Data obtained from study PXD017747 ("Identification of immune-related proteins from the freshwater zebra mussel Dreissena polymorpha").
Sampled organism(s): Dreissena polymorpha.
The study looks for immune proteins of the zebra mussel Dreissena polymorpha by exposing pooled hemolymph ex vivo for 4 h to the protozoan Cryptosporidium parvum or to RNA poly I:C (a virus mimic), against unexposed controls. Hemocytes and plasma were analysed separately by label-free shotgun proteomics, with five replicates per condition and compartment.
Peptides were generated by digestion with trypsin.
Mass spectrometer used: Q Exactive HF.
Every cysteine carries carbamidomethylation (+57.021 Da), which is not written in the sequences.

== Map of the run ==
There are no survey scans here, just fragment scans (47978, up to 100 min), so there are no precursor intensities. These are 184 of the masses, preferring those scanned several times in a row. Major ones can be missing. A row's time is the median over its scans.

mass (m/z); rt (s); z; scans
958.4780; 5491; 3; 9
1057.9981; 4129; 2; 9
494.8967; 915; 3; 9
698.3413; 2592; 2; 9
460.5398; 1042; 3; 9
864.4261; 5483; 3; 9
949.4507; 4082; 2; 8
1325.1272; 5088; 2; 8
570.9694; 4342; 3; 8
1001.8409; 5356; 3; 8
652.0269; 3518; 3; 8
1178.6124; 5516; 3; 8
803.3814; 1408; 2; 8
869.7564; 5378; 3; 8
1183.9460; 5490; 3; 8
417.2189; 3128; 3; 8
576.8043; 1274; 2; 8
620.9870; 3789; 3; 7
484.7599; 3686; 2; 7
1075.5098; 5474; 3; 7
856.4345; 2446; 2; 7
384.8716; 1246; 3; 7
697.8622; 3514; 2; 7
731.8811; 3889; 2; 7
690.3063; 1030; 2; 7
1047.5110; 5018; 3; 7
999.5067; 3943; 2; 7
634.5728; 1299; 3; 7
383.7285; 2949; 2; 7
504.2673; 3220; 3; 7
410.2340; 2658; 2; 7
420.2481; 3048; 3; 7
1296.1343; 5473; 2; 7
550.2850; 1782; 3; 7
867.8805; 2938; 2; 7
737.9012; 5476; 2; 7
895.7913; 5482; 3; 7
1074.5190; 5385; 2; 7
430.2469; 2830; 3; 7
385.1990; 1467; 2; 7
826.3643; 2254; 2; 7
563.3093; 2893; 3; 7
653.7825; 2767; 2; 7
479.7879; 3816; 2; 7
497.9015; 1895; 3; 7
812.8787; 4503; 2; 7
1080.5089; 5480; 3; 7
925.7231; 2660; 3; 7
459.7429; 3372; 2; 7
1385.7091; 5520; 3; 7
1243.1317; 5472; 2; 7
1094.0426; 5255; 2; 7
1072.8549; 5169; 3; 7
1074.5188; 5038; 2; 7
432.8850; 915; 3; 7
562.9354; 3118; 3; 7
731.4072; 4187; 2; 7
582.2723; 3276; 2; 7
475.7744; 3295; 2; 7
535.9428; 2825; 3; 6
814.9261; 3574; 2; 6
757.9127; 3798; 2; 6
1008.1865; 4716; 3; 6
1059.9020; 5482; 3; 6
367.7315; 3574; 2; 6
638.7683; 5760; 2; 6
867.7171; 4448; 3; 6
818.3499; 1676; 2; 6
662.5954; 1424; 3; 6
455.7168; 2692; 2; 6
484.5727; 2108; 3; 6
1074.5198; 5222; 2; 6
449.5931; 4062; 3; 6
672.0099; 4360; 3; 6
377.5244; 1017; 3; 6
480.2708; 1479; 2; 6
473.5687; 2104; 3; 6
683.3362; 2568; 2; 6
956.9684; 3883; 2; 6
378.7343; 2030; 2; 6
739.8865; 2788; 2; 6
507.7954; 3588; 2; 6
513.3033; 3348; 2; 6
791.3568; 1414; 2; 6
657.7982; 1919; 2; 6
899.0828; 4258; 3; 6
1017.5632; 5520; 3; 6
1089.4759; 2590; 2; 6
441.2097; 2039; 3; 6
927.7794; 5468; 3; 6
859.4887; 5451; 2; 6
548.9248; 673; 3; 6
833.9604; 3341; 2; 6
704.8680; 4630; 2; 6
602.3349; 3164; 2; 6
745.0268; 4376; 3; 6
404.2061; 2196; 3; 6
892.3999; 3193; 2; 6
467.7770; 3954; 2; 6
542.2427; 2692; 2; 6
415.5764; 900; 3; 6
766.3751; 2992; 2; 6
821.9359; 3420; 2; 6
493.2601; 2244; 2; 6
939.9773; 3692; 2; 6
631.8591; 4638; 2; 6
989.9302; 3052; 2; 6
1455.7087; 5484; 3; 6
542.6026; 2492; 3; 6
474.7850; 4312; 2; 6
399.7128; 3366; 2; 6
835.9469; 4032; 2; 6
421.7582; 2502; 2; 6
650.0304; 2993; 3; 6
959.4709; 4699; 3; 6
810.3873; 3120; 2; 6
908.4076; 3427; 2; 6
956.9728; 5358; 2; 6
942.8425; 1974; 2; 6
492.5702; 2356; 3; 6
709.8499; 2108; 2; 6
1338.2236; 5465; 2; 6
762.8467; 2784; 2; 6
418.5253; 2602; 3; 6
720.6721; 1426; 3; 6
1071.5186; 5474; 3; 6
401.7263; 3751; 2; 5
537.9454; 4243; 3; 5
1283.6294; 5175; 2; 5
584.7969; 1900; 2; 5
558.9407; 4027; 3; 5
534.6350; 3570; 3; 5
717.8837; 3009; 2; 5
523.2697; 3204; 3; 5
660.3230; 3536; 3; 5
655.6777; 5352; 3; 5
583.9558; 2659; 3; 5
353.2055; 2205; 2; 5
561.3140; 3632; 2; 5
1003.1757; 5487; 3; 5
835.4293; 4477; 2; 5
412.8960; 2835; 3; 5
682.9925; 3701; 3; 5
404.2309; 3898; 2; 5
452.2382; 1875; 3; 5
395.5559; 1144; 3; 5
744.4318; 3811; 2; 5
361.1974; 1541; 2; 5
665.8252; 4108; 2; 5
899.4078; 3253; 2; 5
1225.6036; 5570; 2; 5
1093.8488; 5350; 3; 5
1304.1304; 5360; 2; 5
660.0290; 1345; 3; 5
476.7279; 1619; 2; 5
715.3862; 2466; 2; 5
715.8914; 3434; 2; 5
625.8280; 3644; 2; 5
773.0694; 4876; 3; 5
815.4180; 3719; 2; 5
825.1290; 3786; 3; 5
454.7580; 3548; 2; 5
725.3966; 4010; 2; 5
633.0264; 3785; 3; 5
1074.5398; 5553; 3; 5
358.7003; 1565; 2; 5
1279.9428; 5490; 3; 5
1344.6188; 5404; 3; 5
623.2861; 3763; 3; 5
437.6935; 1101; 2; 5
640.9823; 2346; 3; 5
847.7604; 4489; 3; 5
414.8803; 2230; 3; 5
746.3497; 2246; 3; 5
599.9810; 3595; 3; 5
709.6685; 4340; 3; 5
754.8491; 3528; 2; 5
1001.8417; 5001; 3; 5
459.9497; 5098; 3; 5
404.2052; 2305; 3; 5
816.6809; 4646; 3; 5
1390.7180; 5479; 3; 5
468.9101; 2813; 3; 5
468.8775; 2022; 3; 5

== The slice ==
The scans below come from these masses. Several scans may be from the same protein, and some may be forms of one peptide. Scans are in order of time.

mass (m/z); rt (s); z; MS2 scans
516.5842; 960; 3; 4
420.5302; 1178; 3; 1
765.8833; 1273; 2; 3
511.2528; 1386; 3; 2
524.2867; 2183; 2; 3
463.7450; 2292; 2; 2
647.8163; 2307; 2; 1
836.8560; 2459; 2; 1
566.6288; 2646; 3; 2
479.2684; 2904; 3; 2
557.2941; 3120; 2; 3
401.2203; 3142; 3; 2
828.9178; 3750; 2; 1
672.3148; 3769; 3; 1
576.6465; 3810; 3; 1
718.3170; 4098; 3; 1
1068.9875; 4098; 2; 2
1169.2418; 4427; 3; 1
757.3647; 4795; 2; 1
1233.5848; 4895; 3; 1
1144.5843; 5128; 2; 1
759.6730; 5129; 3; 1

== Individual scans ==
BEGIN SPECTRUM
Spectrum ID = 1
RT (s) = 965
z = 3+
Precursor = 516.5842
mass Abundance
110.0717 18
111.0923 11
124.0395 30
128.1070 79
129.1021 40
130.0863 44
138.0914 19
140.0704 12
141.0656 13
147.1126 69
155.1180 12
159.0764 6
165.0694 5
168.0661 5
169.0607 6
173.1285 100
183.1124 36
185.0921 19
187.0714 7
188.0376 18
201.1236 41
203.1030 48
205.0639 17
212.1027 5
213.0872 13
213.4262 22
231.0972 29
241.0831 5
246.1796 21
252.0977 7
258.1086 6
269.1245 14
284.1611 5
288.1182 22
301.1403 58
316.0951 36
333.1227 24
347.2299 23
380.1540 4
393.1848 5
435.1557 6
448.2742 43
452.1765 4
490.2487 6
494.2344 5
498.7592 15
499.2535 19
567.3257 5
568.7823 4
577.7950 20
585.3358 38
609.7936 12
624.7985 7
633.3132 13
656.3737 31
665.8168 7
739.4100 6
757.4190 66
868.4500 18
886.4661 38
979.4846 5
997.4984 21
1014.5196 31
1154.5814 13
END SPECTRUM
Fragment assignments: 147.1126 y1, 246.1796 y2, 347.2299 y3, 448.2742 y4, 585.3358 y5, 656.3737 y6, 757.4190 y7, 886.4661 y8, 1014.5196 y9, 609.7936 y11 2+, 201.1236 b2, 129.1021 y1-H2O, 130.0863 y1-NH3, 567.3257 y5-H2O, 739.4100 y7-H2O, 868.4500 y8-H2O, 997.4984 y9-NH3, 498.7592 y9-H2O 2+, 499.2535 y9-NH3 2+, 1154.5814 y11-CH4SO, 577.7950 y11-CH4SO 2+, 183.1124 b2-H2O, 173.1285 a2, 159.0764 internal-EG-CO, 169.0607 internal-EG-H2O, 185.0921 internal-TT-H2O, 187.0714 internal-EG, 203.1030 internal-TT, 205.0639 internal-GM[Oxidation], 213.0872 internal-TE-H2O, 231.0972 internal-TE, 258.1086 internal-QQ[Deamidated], 288.1182 internal-TEG, 333.1227 internal-GM[Oxidation]Q, 435.1557 internal-TEGM[Oxidation], 110.0717 Imm-H
Leading candidate: VTEGM[Oxidation]QQ[Deamidated]TAHTTVK (prob. 98%)
Source protein: Vitellogenin domain-containing protein (DPMN_192633, A0A9D4BFA6)

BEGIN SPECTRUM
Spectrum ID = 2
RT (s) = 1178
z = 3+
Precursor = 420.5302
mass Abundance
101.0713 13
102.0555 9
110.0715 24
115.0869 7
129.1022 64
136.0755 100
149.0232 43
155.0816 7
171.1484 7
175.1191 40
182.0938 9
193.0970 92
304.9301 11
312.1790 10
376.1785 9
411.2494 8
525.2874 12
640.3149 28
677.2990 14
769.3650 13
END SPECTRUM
Fragment assignments: 175.1191 y1, 312.1790 y2, 411.2494 y3, 525.2874 y4, 640.3149 y5, 769.3650 y6, 376.1785 y6-H2O 2+, 193.0970 a2, 101.0713 Imm-Q, 102.0555 Imm-E, 110.0715 Imm-H, 136.0755 Imm-Y
Leading candidate: GYQAAEDNVHR (prob. 99%)
Source protein: Uncharacterized protein (DPMN_190489, A0A9D4DWA8)

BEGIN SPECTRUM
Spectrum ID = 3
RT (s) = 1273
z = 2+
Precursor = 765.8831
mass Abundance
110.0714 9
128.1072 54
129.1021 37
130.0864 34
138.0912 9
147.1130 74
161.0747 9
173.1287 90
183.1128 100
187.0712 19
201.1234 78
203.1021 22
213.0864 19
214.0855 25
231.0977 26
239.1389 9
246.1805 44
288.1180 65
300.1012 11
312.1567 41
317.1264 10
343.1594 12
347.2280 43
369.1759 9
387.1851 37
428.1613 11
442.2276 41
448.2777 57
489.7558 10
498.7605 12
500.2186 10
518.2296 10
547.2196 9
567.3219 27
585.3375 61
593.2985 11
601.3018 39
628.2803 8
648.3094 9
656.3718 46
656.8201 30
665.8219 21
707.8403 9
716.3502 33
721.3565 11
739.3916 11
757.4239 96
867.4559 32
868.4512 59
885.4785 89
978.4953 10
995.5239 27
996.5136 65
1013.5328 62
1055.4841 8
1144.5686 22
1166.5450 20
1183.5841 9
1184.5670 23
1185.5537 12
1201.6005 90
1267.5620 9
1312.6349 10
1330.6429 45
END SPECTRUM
Compared with scan 1, the neutral mass is about 16.98 Da lighter. Recurring here: that scan's b2, y1, y2, y3, y4, y5, y6 and y7. Moved by the same mass, divided by the ion's charge: scan 1's y11 2+ to 601.3018.
Fragment assignments: 147.1130 y1, 246.1805 y2, 347.2280 y3, 448.2777 y4, 585.3375 y5, 656.3718 y6, 757.4239 y7, 885.4785 y8, 1013.5328 y9, 1144.5686 y10, 1201.6005 y11, 601.3018 y11 2+, 1330.6429 y12, 665.8219 y12 2+, 716.3502 y13 2+, 201.1234 b2, 387.1851 b4, 518.2296 b5, 129.1021 y1-H2O, 130.0864 y1-NH3, 567.3219 y5-H2O, 867.4559 y8-H2O, 868.4512 y8-NH3, 995.5239 y9-H2O, 996.5136 y9-NH3, 498.7605 y9-NH3 2+, 1183.5841 y11-H2O, 1184.5670 y11-NH3, 1312.6349 y12-H2O, 656.8201 y12-H2O 2+, 707.8403 y13-NH3 2+, 183.1128 b2-H2O, 312.1567 b3-H2O, 369.1759 b4-H2O, 500.2186 b5-H2O, 628.2803 b6-H2O, 1166.5450 b11-H2O, 1267.5620 b12-H2O, 173.1287 a2, 187.0712 internal-EG, 203.1021 internal-TT, 213.0864 internal-TE-H2O, 231.0977 internal-TE, 288.1180 internal-TEG, 317.1264 internal-GMQ, 110.0714 Imm-H
Leading candidate: VTEGMQQTAHTTVK (prob. 99%)
Source protein: Vitellogenin domain-containing protein (DPMN_192633, A0A9D4BFA6)

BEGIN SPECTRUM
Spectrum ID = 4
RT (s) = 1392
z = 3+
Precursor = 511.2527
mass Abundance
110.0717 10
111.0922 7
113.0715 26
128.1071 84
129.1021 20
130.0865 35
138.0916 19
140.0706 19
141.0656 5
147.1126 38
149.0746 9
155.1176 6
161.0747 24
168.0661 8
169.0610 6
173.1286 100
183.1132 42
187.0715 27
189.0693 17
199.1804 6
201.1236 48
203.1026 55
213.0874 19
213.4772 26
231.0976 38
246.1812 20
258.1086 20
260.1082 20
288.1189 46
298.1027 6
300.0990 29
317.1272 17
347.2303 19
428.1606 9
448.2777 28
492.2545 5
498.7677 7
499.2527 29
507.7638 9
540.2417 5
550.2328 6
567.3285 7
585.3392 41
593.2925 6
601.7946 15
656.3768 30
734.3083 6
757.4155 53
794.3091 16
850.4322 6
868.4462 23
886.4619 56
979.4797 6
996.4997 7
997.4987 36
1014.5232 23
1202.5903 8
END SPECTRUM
Relative to scan 3, this peptide measures about 0.98 Da heavier. Recurring here: scan 3's b2, y1, y2, y3, y4, y5, y6 and y7. Shifted by that mass, divided by the ion's charge: that scan's y8 to 886.4619, y9 to 1014.5232, y11 to 1202.5903, y11 2+ to 601.7946.
Fragment assignments: 147.1126 y1, 246.1812 y2, 347.2303 y3, 448.2777 y4, 585.3392 y5, 656.3768 y6, 757.4155 y7, 886.4619 y8, 1014.5232 y9, 507.7638 y9 2+, 1202.5903 y11, 601.7946 y11 2+, 201.1236 b2, 129.1021 y1-H2O, 130.0865 y1-NH3, 567.3285 y5-H2O, 868.4462 y8-H2O, 996.4997 y9-H2O, 997.4987 y9-NH3, 498.7677 y9-H2O 2+, 499.2527 y9-NH3 2+, 183.1132 b2-H2O, 173.1286 a2, 161.0747 internal-GM-CO, 169.0610 internal-EG-H2O, 187.0715 internal-EG, 189.0693 internal-GM, 203.1026 internal-TT, 213.0874 internal-TE-H2O, 231.0976 internal-TE, 258.1086 internal-QQ[Deamidated], 260.1082 internal-MQ, 288.1189 internal-TEG, 317.1272 internal-GMQ, 110.0717 Imm-H
Leading candidate: VTEGMQQ[Deamidated]TAHTTVK (prob. 98%)
Source protein: Vitellogenin domain-containing protein (DPMN_192633, A0A9D4BFA6)

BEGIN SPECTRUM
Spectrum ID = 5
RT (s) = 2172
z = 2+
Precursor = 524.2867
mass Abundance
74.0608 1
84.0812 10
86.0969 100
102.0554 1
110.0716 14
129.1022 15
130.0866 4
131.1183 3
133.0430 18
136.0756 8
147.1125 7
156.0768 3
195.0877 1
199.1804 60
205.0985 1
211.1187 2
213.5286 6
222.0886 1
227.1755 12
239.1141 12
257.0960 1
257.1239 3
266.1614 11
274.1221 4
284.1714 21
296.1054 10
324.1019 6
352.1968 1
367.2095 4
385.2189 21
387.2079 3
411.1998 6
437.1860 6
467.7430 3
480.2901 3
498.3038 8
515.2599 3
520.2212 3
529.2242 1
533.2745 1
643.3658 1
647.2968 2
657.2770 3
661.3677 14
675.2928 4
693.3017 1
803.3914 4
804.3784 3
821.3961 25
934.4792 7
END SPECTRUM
Fragment assignments: 147.1125 y1, 533.2745 y4, 693.3017 y5, 821.3961 y6, 411.1998 y6 2+, 934.4792 y7, 467.7430 y7 2+, 227.1755 b2, 129.1022 y1-H2O, 130.0866 y1-NH3, 515.2599 y4-H2O, 675.2928 y5-H2O, 803.3914 y6-H2O, 804.3784 y6-NH3, 199.1804 a2, 84.0812 Imm-K-NH3, 86.0969 Imm-L/I, 133.0430 Imm-C(cam)
Leading candidate: ILKCRDDK (prob. 80%)
Source protein: CABIT domain-containing protein (DPMN_064097, A0A9D4CCK8), if the peptide is right

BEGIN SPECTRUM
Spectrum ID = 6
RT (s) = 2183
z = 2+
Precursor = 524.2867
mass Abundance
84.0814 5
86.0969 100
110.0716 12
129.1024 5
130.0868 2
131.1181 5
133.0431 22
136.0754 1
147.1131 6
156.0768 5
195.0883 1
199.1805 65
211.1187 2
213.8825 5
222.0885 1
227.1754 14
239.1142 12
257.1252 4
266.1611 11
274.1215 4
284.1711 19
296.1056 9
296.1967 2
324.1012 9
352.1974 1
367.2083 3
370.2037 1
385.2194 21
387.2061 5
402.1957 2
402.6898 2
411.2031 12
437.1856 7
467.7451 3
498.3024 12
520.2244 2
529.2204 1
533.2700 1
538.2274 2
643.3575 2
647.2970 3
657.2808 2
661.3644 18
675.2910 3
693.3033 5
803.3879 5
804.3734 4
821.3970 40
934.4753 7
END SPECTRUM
Fragment assignments: 147.1131 y1, 533.2700 y4, 693.3033 y5, 821.3970 y6, 411.2031 y6 2+, 934.4753 y7, 467.7451 y7 2+, 227.1754 b2, 129.1024 y1-H2O, 130.0868 y1-NH3, 675.2910 y5-H2O, 803.3879 y6-H2O, 804.3734 y6-NH3, 402.1957 y6-H2O 2+, 402.6898 y6-NH3 2+, 199.1805 a2, 84.0814 Imm-K-NH3, 86.0969 Imm-L/I, 133.0431 Imm-C(cam)
Leading candidate: ILKCRDDK (prob. 80%)
Source protein: CABIT domain-containing protein (DPMN_064097, A0A9D4CCK8), if the peptide is right

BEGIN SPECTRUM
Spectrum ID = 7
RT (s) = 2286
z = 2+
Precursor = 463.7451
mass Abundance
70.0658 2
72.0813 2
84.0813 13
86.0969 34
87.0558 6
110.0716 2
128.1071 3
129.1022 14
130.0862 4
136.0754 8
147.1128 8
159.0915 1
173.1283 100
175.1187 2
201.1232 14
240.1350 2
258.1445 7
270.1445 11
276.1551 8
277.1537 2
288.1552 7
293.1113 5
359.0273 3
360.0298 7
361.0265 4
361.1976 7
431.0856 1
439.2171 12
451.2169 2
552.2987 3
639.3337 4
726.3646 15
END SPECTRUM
Fragment assignments: 147.1128 y1, 276.1551 y2, 439.2171 y3, 552.2987 y4, 639.3337 y5, 726.3646 y6, 201.1232 b2, 288.1552 b3, 129.1022 y1-H2O, 130.0862 y1-NH3, 258.1445 y2-H2O, 270.1445 b3-H2O, 173.1283 a2, 277.1537 internal-IY, 293.1113 internal-YE, 451.2169 internal-SSIY, 84.0813 Imm-K-NH3, 86.0969 Imm-L/I, 136.0754 Imm-Y
Leading candidate: SLSSIYEK (prob. 99%)
Source protein: Vitellogenin domain-containing protein (DPMN_192633, A0A9D4BFA6)

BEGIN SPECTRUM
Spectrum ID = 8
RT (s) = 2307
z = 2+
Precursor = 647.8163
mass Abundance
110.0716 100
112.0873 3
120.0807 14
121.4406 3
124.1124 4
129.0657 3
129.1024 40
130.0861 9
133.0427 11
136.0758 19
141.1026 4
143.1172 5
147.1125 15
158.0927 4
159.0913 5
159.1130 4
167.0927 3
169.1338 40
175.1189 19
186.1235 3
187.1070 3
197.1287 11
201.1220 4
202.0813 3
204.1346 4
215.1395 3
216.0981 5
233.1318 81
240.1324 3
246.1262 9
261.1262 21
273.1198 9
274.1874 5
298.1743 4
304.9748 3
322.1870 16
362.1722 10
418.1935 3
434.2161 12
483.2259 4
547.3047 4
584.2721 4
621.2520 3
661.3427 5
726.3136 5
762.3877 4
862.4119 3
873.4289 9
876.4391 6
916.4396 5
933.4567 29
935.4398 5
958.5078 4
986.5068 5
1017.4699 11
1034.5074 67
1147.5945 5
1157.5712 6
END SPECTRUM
Fragment assignments: 274.1874 y2, 434.2161 y3, 547.3047 y4, 661.3427 y5, 762.3877 y6, 876.4391 y7, 933.4567 y8, 1034.5074 y9, 1147.5945 y10, 261.1262 b2, 362.1722 b3, 916.4396 y8-NH3, 1017.4699 y9-NH3, 197.1287 b2-CH4SO, 298.1743 b3-CH4SO, 233.1318 a2, 273.1198 internal-TGN, 112.0873 Imm-R-NH3, 133.0427 Imm-C(cam)
Leading candidate: M[Oxidation]ITGNTNICRV (prob. 99%)
Source protein: Beta-glucuronidase (DPMN_007002, A0A9D4MWH5)

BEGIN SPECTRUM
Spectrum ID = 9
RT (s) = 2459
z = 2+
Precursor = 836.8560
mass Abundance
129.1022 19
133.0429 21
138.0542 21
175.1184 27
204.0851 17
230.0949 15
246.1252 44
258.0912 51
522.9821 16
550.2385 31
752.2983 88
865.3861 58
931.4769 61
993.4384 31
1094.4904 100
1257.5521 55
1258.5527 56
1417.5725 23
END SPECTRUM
Fragment assignments: 175.1184 y1, 550.2385 y4, 752.2983 y6, 865.3861 y7, 993.4384 y8, 1094.4904 y9, 1257.5521 y10, 1417.5725 y11, 230.0949 internal-PC-CO, 258.0912 internal-PC, 133.0429 Imm-C(cam), 1258.5527 y10 isotope
Leading candidate: TGPCYTQLSDNTCR (prob. 99%)
Source protein: Uncharacterized protein (DPMN_116489, A0A9D4QU00)

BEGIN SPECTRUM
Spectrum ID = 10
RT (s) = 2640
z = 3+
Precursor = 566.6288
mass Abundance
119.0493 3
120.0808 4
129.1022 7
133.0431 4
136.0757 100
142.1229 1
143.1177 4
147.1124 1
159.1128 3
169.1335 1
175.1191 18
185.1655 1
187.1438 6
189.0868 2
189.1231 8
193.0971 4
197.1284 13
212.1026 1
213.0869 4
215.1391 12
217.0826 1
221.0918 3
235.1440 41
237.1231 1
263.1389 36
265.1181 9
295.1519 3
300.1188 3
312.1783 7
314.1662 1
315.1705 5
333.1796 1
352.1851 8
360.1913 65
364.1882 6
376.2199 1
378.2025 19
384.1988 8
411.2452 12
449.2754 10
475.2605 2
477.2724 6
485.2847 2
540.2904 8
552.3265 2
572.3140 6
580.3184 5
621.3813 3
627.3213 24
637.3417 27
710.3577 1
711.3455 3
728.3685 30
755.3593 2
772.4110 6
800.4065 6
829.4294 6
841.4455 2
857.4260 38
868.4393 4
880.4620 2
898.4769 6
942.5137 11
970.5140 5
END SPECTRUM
Fragment assignments: 175.1191 y1, 312.1783 y2, 411.2452 y3, 540.2904 y4, 627.3213 y5, 314.1662 y5 2+, 728.3685 y6, 841.4455 y7, 898.4769 y8, 384.1988 b3, 580.3184 b5, 637.3417 b6, 800.4065 b7, 857.4260 b8, 970.5140 b9, 295.1519 y2-NH3, 710.3577 y6-H2O, 711.3455 y6-NH3, 880.4620 y8-H2O, 552.3265 a5, 772.4110 a7, 829.4294 a8, 942.5137 a9, 169.1335 internal-PV-CO, 187.1438 internal-LT-CO, 189.0868 internal-TS, 193.0971 internal-GY-CO, 197.1284 internal-PV, 215.1391 internal-LT, 217.0826 internal-SE, 221.0918 internal-GY, 136.0757 Imm-Y
Leading candidate: [Acetyl]-ANRPVGYGLTSEVHR (prob. 99%)
Source protein: Transgelin (DPMN_103316, A0A9D4H5V8)

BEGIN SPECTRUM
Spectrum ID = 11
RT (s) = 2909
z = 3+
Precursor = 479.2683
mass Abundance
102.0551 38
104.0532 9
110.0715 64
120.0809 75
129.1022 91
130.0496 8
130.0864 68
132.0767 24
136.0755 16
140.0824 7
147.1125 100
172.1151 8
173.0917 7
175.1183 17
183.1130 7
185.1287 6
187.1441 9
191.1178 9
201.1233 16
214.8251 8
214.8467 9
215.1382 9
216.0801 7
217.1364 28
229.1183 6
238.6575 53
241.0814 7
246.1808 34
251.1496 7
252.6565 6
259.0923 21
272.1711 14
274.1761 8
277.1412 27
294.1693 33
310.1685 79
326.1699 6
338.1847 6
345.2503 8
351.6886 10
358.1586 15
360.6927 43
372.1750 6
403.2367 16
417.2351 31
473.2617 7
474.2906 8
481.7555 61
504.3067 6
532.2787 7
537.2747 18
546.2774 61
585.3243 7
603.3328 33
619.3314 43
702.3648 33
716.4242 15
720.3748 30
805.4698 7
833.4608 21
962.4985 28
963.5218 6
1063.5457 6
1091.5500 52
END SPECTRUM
Fragment assignments: 147.1125 y1, 246.1808 y2, 345.2503 y3, 474.2906 y4, 603.3328 y5, 716.4242 y6, 294.1693 b2, 504.3067 b4, 252.6565 b4 2+, 619.3314 b5, 310.1685 b5 2+, 720.3748 b6, 360.6927 b6 2+, 833.4608 b7, 417.2351 b7 2+, 962.4985 b8, 481.7555 b8 2+, 1091.5500 b9, 546.2774 b9 2+, 129.1022 y1-H2O, 130.0864 y1-NH3, 585.3243 y5-H2O, 277.1412 b2-NH3, 702.3648 b6-H2O, 351.6886 b6-H2O 2+, 537.2747 b9-H2O 2+, 805.4698 a7, 1063.5457 a9, 473.2617 parent-H2O 3+, 187.1441 internal-TL-CO, 201.1233 internal-ID-CO, 215.1382 internal-TL, 229.1183 internal-ID, 241.0814 internal-EE-H2O, 259.0923 internal-EE, 326.1699 internal-PID, 358.1586 internal-EEV, 372.1750 internal-LEE, 102.0551 Imm-E, 110.0715 Imm-H
Leading candidate: HRPIDTLEEVVK (prob. 99%)
Source protein: Malic enzyme NAD-binding domain-containing protein (DPMN_050874, A0A9D4CIQ5)

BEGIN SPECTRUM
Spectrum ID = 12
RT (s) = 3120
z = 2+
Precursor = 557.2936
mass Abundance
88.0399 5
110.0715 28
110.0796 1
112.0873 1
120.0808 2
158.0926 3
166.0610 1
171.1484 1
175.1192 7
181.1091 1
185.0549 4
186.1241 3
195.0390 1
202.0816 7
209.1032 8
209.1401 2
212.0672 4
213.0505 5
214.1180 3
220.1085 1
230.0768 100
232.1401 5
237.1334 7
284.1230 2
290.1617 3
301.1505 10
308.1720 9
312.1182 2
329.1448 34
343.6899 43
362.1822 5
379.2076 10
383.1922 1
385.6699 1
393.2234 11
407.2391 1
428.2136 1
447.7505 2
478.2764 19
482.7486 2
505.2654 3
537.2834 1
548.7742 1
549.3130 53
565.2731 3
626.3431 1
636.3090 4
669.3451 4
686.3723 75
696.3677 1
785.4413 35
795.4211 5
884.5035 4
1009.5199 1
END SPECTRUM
Fragment assignments: 175.1192 y1, 232.1401 y2, 379.2076 y3, 478.2764 y4, 549.3130 y5, 686.3723 y6, 343.6899 y6 2+, 785.4413 y7, 393.2234 y7 2+, 884.5035 y8, 230.0768 b2, 329.1448 b3, 428.2136 b4, 565.2731 b5, 636.3090 b6, 158.0926 y1-NH3, 362.1822 y3-NH3, 669.3451 y6-NH3, 212.0672 b2-H2O, 213.0505 b2-NH3, 312.1182 b3-NH3, 88.0399 a1, 202.0816 a2, 301.1505 a3, 548.7742 parent-NH3 2+, 181.1091 internal-HA-CO, 186.1241 internal-NV-CO, 209.1032 internal-HA, 209.1401 internal-VH-CO, 214.1180 internal-NV, 237.1334 internal-VH, 308.1720 internal-VHA, 407.2391 internal-VVHA, 110.0715 Imm-H, 112.0873 Imm-R-NH3, 120.0808 Imm-F
Leading candidate: DNVVHAVFGR (prob. 99%)
Source protein: Vitellogenin domain-containing protein (DPMN_192633, A0A9D4BFA6)

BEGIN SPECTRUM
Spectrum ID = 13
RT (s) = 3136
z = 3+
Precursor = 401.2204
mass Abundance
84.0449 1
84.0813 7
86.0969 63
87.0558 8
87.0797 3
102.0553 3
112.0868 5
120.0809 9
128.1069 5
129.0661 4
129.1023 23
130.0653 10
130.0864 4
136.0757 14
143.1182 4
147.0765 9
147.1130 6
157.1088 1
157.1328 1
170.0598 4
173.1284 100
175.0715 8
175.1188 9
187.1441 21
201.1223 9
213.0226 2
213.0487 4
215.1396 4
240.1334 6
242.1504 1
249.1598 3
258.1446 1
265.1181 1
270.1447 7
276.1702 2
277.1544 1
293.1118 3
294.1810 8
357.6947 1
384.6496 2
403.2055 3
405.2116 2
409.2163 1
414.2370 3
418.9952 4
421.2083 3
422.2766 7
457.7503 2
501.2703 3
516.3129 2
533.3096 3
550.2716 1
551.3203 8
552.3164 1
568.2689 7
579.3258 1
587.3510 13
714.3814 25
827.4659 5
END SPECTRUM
Against scan 7, the neutral mass is about 275.16 Da heavier. Shared peaks include that scan's b2 and y1. Shifted by that mass: scan 7's y2 to 551.3203 (y4 here), y3 to 714.3814 (y5 here), y4 to 827.4659 (y6 here).
Fragment assignments: 147.1130 y1, 294.1810 y2, 422.2766 y3, 551.3203 y4, 714.3814 y5, 357.6947 y5 2+, 827.4659 y6, 414.2370 y6 2+, 457.7503 y7 2+, 501.2703 y8 2+, 201.1223 b2, 129.1023 y1-H2O, 130.0864 y1-NH3, 276.1702 y2-H2O, 277.1544 y2-NH3, 533.3096 y4-H2O, 270.1447 b3-H2O, 173.1284 a2, 147.0765 internal-SS-CO, 175.0715 internal-SS, 240.1334 internal-EK-H2O, 258.1446 internal-EK, 265.1181 internal-YE-CO, 293.1118 internal-YE, 405.2116 internal-EKF, 421.2083 internal-YEK, 84.0449 Imm-E-H2O, 84.0813 Imm-K-NH3, 86.0969 Imm-L/I, 102.0553 Imm-E, 120.0809 Imm-F, 136.0757 Imm-Y
Leading candidate: SLSSIYEKFK (prob. 99%)
Source protein: Vitellogenin domain-containing protein (DPMN_192633, A0A9D4BFA6)

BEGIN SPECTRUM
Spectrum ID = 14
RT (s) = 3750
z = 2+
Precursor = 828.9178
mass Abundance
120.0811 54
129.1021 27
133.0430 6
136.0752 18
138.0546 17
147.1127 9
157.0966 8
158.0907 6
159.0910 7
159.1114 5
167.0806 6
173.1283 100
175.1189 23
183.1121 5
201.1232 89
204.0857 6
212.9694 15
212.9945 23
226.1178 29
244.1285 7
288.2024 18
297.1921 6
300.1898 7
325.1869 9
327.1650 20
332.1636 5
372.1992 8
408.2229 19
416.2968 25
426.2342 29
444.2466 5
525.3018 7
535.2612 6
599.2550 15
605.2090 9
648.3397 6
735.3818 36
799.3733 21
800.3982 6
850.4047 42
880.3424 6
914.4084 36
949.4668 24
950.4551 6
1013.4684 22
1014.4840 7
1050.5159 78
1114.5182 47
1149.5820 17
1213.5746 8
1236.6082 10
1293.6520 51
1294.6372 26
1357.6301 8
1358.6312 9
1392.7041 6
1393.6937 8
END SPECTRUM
Fragment assignments: 175.1189 y1, 599.2550 y5, 799.3733 y7, 914.4084 y8, 1013.4684 y9, 1114.5182 y10, 1213.5746 y11, 1357.6301 y13, 201.1232 b2, 300.1898 b3, 444.2466 b5, 158.0907 y1-NH3, 372.1992 y4-CH4SO, 535.2612 y5-CH4SO, 648.3397 y6-CH4SO, 850.4047 y8-CH4SO, 949.4668 y9-CH4SO, 1050.5159 y10-CH4SO, 1149.5820 y11-CH4SO, 1392.7041 y14-CH4SO, 183.1121 b2-H2O, 426.2342 b5-H2O, 525.3018 b6-H2O, 173.1283 a2, 226.1178 internal-VGS-H2O, 244.1285 internal-VGS, 136.0752 Imm-Y, 1358.6312 y13 isotope
Leading candidate: TVVGSVTVDSIYGGM[Oxidation]R (prob. 99%)
Source protein: Citrate synthase (DPMN_018783, A0A9D4NHY0)

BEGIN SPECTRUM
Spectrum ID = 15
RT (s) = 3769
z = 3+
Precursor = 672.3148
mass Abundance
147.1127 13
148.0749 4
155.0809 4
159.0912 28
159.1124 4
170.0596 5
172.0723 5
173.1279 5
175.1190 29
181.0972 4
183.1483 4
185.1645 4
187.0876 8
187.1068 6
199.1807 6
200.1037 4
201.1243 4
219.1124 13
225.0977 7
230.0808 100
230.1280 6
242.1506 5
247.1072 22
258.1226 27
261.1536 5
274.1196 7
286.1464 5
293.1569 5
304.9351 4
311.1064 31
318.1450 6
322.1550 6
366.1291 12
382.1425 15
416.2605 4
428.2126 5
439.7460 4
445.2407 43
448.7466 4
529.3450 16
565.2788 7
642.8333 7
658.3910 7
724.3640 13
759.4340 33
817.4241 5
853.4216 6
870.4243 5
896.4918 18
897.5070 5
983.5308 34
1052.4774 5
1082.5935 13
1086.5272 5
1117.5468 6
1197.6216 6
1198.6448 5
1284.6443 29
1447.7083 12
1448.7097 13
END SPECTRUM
Fragment assignments: 175.1190 y1, 416.2605 y3, 529.3450 y4, 658.3910 y5, 759.4340 y6, 896.4918 y7, 448.7466 y7 2+, 983.5308 y8, 1082.5935 y9, 1197.6216 y10, 1284.6443 y11, 642.8333 y11 2+, 1447.7083 y12, 724.3640 y12 2+, 311.1064 b2, 382.1425 b3, 286.1464 y2-NH3, 439.7460 y7-H2O 2+, 247.1072 b2-CH4SO, 318.1450 b3-CH4SO, 159.1124 internal-VS-CO, 187.1068 internal-VS, 225.0977 internal-SH, 230.1280 internal-AW-CO, 242.1506 internal-IQ, 258.1226 internal-AW, 366.1291 internal-YSD, 159.0912 Imm-W, 1448.7097 y12 isotope
Leading candidate: YM[Oxidation]AWYSDVSHTELIQR (prob. 99%)
Source protein: Beta-glucuronidase (DPMN_007002, A0A9D4MWH5)

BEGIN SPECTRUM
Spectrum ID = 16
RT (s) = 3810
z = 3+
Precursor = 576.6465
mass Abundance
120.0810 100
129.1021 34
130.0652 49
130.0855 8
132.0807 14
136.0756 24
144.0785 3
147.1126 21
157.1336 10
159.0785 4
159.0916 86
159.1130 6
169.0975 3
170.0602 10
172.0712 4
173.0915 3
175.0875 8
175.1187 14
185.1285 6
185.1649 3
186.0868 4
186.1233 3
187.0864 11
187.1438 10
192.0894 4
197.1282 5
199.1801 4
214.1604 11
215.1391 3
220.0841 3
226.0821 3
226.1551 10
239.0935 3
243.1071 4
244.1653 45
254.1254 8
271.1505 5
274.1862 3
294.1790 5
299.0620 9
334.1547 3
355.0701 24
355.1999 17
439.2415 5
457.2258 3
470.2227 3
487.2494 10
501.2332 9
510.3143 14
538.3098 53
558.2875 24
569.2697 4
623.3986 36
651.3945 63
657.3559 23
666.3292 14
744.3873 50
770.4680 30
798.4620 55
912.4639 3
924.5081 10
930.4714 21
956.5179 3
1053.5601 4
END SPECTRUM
Fragment assignments: 147.1126 y1, 244.1653 y2, 487.2494 y4, 558.2875 y5, 657.3559 y6, 744.3873 y7, 930.4714 y8, 271.1505 b2, 439.2415 b4, 538.3098 b5, 651.3945 b6, 798.4620 b7, 129.1021 y1-H2O, 130.0855 y1-NH3, 226.1551 y2-H2O, 355.1999 y3-H2O, 470.2227 y4-NH3, 912.4639 y8-H2O, 457.2258 y8-NH3 2+, 254.1254 b2-NH3, 1053.5601 b9-H2O, 510.3143 a5, 623.3986 a6, 770.4680 a7, 169.0975 internal-PA, 186.0868 internal-AN, 334.1547 internal-FW, 120.0810 Imm-F, 159.0916 Imm-W
Leading candidate: NRPAVIFWSVANEPK (prob. 99%)
Source protein: Beta-glucuronidase (DPMN_007002, A0A9D4MWH5)

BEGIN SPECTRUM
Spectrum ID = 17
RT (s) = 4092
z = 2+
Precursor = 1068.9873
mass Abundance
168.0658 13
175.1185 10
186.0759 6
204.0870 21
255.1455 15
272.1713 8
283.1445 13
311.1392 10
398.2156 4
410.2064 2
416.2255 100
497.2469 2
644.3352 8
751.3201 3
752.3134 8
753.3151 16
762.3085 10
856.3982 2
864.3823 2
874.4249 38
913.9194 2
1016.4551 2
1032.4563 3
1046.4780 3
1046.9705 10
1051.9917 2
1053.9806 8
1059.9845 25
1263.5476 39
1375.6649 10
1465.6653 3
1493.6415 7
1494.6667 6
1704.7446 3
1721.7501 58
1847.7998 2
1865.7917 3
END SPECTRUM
Fragment assignments: 175.1185 y1, 272.1713 y2, 416.2255 y4, 644.3352 y6, 874.4249 y8, 1375.6649 y13, 864.3823 y16 2+, 913.9194 y17 2+, 311.1392 b2, 410.2064 b3, 762.3085 b6, 1263.5476 b11, 1493.6415 b13, 1721.7501 b15, 1865.7917 b17, 255.1455 y2-NH3, 398.2156 y4-H2O, 1847.7998 b17-H2O, 283.1445 a2, 1059.9845 parent-H2O 2+
Leading candidate: FYVNSEATLTDTELDGSPR, carrying a sodium ion in place of a proton (+21.982 Da) at an undetermined site (prob. 40%)
Source protein: Vitellogenin domain-containing protein (DPMN_192633, A0A9D4BFA6), if the peptide is right

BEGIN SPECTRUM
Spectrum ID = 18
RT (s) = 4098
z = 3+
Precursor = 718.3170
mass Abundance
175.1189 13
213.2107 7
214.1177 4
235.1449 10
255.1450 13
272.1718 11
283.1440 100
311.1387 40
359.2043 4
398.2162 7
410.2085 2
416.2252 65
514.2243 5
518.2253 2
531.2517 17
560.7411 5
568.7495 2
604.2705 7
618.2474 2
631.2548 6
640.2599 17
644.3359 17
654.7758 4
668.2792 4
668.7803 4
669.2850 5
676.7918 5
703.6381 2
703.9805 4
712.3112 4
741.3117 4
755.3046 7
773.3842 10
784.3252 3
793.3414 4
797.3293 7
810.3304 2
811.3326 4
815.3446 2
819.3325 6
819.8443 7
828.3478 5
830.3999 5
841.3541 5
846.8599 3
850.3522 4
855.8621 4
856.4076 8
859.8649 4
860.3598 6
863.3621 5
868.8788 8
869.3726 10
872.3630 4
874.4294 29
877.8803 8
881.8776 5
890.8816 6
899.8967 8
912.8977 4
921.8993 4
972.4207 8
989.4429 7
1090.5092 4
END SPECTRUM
Fragment assignments: 175.1189 y1, 272.1718 y2, 359.2043 y3, 416.2252 y4, 531.2517 y5, 644.3359 y6, 773.3842 y7, 874.4294 y8, 989.4429 y9, 1090.5092 y10, 815.3446 y15 2+, 872.3630 y16 2+, 921.8993 y17 2+, 311.1387 b2, 410.2085 b3, 255.1450 y2-NH3, 398.2162 y4-H2O, 514.2243 y5-NH3, 856.4076 y8-H2O, 972.4207 y9-NH3, 863.3621 y16-H2O 2+, 912.8977 y17-H2O 2+, 283.1440 a2, 712.3112 parent-H2O 3+, 214.1177 internal-VN
Leading candidate: FYVNSEATLTDTELDGSPR + a calcium ion in place of two protons (+37.947 Da) (site open) (prob. 90%)
Source protein: Vitellogenin domain-containing protein (DPMN_192633, A0A9D4BFA6)

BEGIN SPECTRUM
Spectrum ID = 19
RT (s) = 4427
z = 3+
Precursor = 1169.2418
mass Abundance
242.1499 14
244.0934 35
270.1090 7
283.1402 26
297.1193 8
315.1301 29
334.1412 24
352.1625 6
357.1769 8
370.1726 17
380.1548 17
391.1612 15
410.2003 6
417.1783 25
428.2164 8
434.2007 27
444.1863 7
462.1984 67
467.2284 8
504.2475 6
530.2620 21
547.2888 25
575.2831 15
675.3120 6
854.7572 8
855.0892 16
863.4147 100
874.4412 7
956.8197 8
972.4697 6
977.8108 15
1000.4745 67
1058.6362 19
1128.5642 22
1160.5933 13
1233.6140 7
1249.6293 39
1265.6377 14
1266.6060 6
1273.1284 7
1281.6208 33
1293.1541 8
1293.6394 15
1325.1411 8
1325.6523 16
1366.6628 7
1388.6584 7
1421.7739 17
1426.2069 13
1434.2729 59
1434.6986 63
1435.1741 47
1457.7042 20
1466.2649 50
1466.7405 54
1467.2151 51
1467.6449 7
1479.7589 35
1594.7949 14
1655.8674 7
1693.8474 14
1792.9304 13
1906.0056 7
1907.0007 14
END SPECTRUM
Fragment assignments: 863.4147 y7, 1000.4745 y8, 1128.5642 y9, 1265.6377 y10, 1366.6628 y11, 1479.7589 y12, 1594.7949 y13, 1693.8474 y14, 1792.9304 y15, 1906.0056 y16, 1281.6208 y22 2+, 1325.1411 y23 2+, 334.1412 b3, 391.1612 b4, 462.1984 b5, 575.2831 b6, 1249.6293 y22-CH4SO 2+, 1273.1284 y22-NH3 2+, 1293.1541 y23-CH4SO 2+, 1457.7042 y26-NH3 2+, 444.1863 b5-H2O, 1467.6449 b15-H2O, 434.2007 a5, 547.2888 a6, 242.1499 internal-GAI, 244.0934 internal-ADG, 283.1402 internal-PGQ, 315.1301 internal-ADGA, 357.1769 internal-DGAI, 370.1726 internal-PGQS, 410.2003 internal-QSPP, 1325.6523 y23 2+ isotope, 1907.0007 y16 isotope
Leading candidate: FADGAIPGQSPPEAM[Oxidation]DIVVDLTHKHPWNAGYR (prob. 99%)
Source protein: Vitellogenin domain-containing protein (DPMN_192633, A0A9D4BFA6)

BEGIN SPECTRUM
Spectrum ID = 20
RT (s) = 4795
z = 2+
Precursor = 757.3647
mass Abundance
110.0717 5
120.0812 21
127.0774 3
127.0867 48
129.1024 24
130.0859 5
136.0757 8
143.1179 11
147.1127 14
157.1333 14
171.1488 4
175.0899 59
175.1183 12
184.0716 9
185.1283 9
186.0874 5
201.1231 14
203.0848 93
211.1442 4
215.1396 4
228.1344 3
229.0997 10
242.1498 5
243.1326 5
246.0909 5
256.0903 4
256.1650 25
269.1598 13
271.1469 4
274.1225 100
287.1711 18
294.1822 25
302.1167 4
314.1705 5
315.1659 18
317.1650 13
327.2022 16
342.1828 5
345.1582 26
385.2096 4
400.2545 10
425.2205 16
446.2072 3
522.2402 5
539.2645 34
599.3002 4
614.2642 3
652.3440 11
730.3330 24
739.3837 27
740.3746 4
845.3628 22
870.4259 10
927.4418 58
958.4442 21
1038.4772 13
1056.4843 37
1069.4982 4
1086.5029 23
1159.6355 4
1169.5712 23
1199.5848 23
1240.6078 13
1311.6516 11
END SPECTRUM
Fragment assignments: 147.1127 y1, 294.1822 y2, 425.2205 y3, 539.2645 y4, 652.3440 y5, 739.3837 y6, 870.4259 y7, 927.4418 y8, 1056.4843 y9, 1169.5712 y10, 1240.6078 y11, 1311.6516 y12, 203.0848 b2, 274.1225 b3, 345.1582 b4, 129.1024 y1-H2O, 130.0859 y1-NH3, 522.2402 y4-NH3, 1038.4772 y9-H2O, 175.0899 a2, 317.1650 a4, 157.1333 internal-AL-CO, 185.1283 internal-AL, 201.1231 internal-SI, 215.1396 internal-LE-CO, 228.1344 internal-IN, 243.1326 internal-LE, 246.0909 internal-NM, 256.1650 internal-AAL, 314.1705 internal-ALE, 315.1659 internal-SIN, 385.2096 internal-AALE, 446.2072 internal-MSIN, 120.0812 Imm-F
Leading candidate: AMAALEGMSINMFK (prob. 75%)

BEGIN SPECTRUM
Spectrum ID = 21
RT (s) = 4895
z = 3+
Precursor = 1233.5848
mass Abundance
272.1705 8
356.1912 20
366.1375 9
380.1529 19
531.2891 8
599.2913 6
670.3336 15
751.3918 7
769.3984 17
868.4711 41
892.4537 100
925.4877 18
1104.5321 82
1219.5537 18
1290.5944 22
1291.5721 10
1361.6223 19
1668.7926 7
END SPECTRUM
Fragment assignments: 272.1705 y2, 531.2891 y5, 892.4537 y8, 1104.5321 y10, 1219.5537 y11, 1290.5944 y12, 1361.6223 y13, 599.2913 b5, 670.3336 b6, 769.3984 b7, 868.4711 b8, 925.4877 b9, 356.1912 y3-NH3, 751.3918 b7-H2O
Leading candidate: HFNSIAVVGPMADNLGELYGSYAADPDPTYGTTPR isolated at M+2 (prob. 85%)
Source protein: Fibronectin type III-like domain-containing protein (DPMN_050007, A0A9D4HLU8)

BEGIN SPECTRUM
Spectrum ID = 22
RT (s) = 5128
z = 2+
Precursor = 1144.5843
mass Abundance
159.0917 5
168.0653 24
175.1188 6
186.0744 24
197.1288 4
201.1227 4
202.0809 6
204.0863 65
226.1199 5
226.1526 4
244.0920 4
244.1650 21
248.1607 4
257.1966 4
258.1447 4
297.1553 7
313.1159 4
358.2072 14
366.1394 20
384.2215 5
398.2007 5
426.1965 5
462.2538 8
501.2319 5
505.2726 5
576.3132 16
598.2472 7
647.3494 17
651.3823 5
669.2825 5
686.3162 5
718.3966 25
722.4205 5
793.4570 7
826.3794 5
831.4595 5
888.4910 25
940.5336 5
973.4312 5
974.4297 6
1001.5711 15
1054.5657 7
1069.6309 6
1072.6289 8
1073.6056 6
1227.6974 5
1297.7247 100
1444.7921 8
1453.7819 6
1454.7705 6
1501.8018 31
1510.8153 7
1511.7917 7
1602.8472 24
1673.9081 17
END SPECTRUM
Fragment assignments: 244.1650 y2, 358.2072 y3, 505.2726 y4, 576.3132 y5, 647.3494 y6, 718.3966 y7, 831.4595 y8, 888.4910 y9, 1001.5711 y10, 1072.6289 y11, 1297.7247 y13, 1444.7921 y14, 1501.8018 y15, 1602.8472 y16, 1673.9081 y17, 244.0920 b3, 686.3162 b8, 226.1526 y2-H2O, 598.2472 b7-NH3, 669.2825 b8-NH3, 826.3794 b10-H2O, 973.4312 b11-H2O, 974.4297 b11-NH3, 202.0809 internal-NS, 226.1199 internal-PQ, 258.1447 internal-SGL, 297.1553 internal-PQA
Leading candidate: GDANSGLATGFPQALGLAAAFNPK (prob. 99%)
Source protein: Fibronectin type III-like domain-containing protein (DPMN_050007, A0A9D4HLU8)

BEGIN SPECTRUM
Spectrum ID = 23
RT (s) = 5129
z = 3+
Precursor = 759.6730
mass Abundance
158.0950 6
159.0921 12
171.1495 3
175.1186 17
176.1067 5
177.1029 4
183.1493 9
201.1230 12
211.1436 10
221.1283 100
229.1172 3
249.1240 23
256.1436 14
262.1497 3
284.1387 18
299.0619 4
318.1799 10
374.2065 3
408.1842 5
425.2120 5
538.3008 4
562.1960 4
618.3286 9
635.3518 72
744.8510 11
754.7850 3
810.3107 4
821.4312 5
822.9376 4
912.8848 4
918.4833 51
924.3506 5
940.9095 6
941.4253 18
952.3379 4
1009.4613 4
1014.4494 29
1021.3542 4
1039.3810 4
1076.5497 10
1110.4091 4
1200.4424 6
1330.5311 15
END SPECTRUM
Fragment assignments: none made
Leading candidate: not identified

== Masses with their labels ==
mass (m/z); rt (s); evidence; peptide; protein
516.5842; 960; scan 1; VTEGM[Oxidation]QQ[Deamidated]TAHTTVK; Vitellogenin domain-containing protein (A0A9D4BFA6)
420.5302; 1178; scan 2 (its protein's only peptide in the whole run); GYQAAEDNVHR; Uncharacterized protein (A0A9D4DWA8) (rests on one peptide)
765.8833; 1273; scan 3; VTEGMQQTAHTTVK; Vitellogenin domain-containing protein (A0A9D4BFA6)
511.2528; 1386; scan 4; VTEGMQQ[Deamidated]TAHTTVK; Vitellogenin domain-containing protein (A0A9D4BFA6)
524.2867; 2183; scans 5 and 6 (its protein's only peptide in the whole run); ILKCRDDK (uncertain); CABIT domain-containing protein (A0A9D4CCK8), if the peptide is right (rests on one peptide)
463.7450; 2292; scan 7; SLSSIYEK; Vitellogenin domain-containing protein (A0A9D4BFA6)
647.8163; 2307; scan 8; M[Oxidation]ITGNTNICRV; Beta-glucuronidase (A0A9D4MWH5)
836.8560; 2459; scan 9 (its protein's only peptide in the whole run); TGPCYTQLSDNTCR; Uncharacterized protein (A0A9D4QU00) (rests on one peptide)
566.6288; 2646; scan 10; [Acetyl]-ANRPVGYGLTSEVHR; Transgelin (A0A9D4H5V8)
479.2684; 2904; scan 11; HRPIDTLEEVVK; Malic enzyme NAD-binding domain-containing protein (A0A9D4CIQ5)
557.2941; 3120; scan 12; DNVVHAVFGR; Vitellogenin domain-containing protein (A0A9D4BFA6)
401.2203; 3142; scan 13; SLSSIYEKFK; Vitellogenin domain-containing protein (A0A9D4BFA6)
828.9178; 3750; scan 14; TVVGSVTVDSIYGGM[Oxidation]R; Citrate synthase (A0A9D4NHY0)
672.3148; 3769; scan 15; YM[Oxidation]AWYSDVSHTELIQR; Beta-glucuronidase (A0A9D4MWH5)
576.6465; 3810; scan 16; NRPAVIFWSVANEPK; Beta-glucuronidase (A0A9D4MWH5)
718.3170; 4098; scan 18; FYVNSEATLTDTELDGSPR, carrying a calcium ion in place of two protons (+37.947 Da) at an undetermined site; Vitellogenin domain-containing protein (A0A9D4BFA6)
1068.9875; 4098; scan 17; FYVNSEATLTDTELDGSPR and a sodium ion in place of a proton (+21.982 Da), position not fixed by the fragments (only a guess); Vitellogenin domain-containing protein (A0A9D4BFA6), if the peptide is right
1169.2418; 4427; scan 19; FADGAIPGQSPPEAM[Oxidation]DIVVDLTHKHPWNAGYR; Vitellogenin domain-containing protein (A0A9D4BFA6)
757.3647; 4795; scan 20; AMAALEGMSINMFK (uncertain); -
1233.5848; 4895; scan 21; HFNSIAVVGPMADNLGELYGSYAADPDPTYGTTPR isolated at M+2; Fibronectin type III-like domain-containing protein (A0A9D4HLU8)
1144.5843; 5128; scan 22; GDANSGLATGFPQALGLAAAFNPK; Fibronectin type III-like domain-containing protein (A0A9D4HLU8)
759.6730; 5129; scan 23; unassigned; -

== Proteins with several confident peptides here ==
- Scans 1, 3, 4, 7, 12, 13, 18 and 19: 6 peptides of Vitellogenin domain-containing protein (DPMN_192633, A0A9D4BFA6). These scans cover residues 1264-1277, 1379-1388, 1457-1498 and 1505-1523 of its 1555 residues. Scan 17 may belong here too.
- Scans 8, 15 and 16: 3 peptides of Beta-glucuronidase (DPMN_007002, A0A9D4MWH5). These scans cover residues 439-453, 504-519 and 629-639 of its 639 residues.
- Scans 21 and 22: 2 peptides of Fibronectin type III-like domain-containing protein (DPMN_050007, A0A9D4HLU8). These scans cover residues 80-103 and 395-429 of its 738 residues.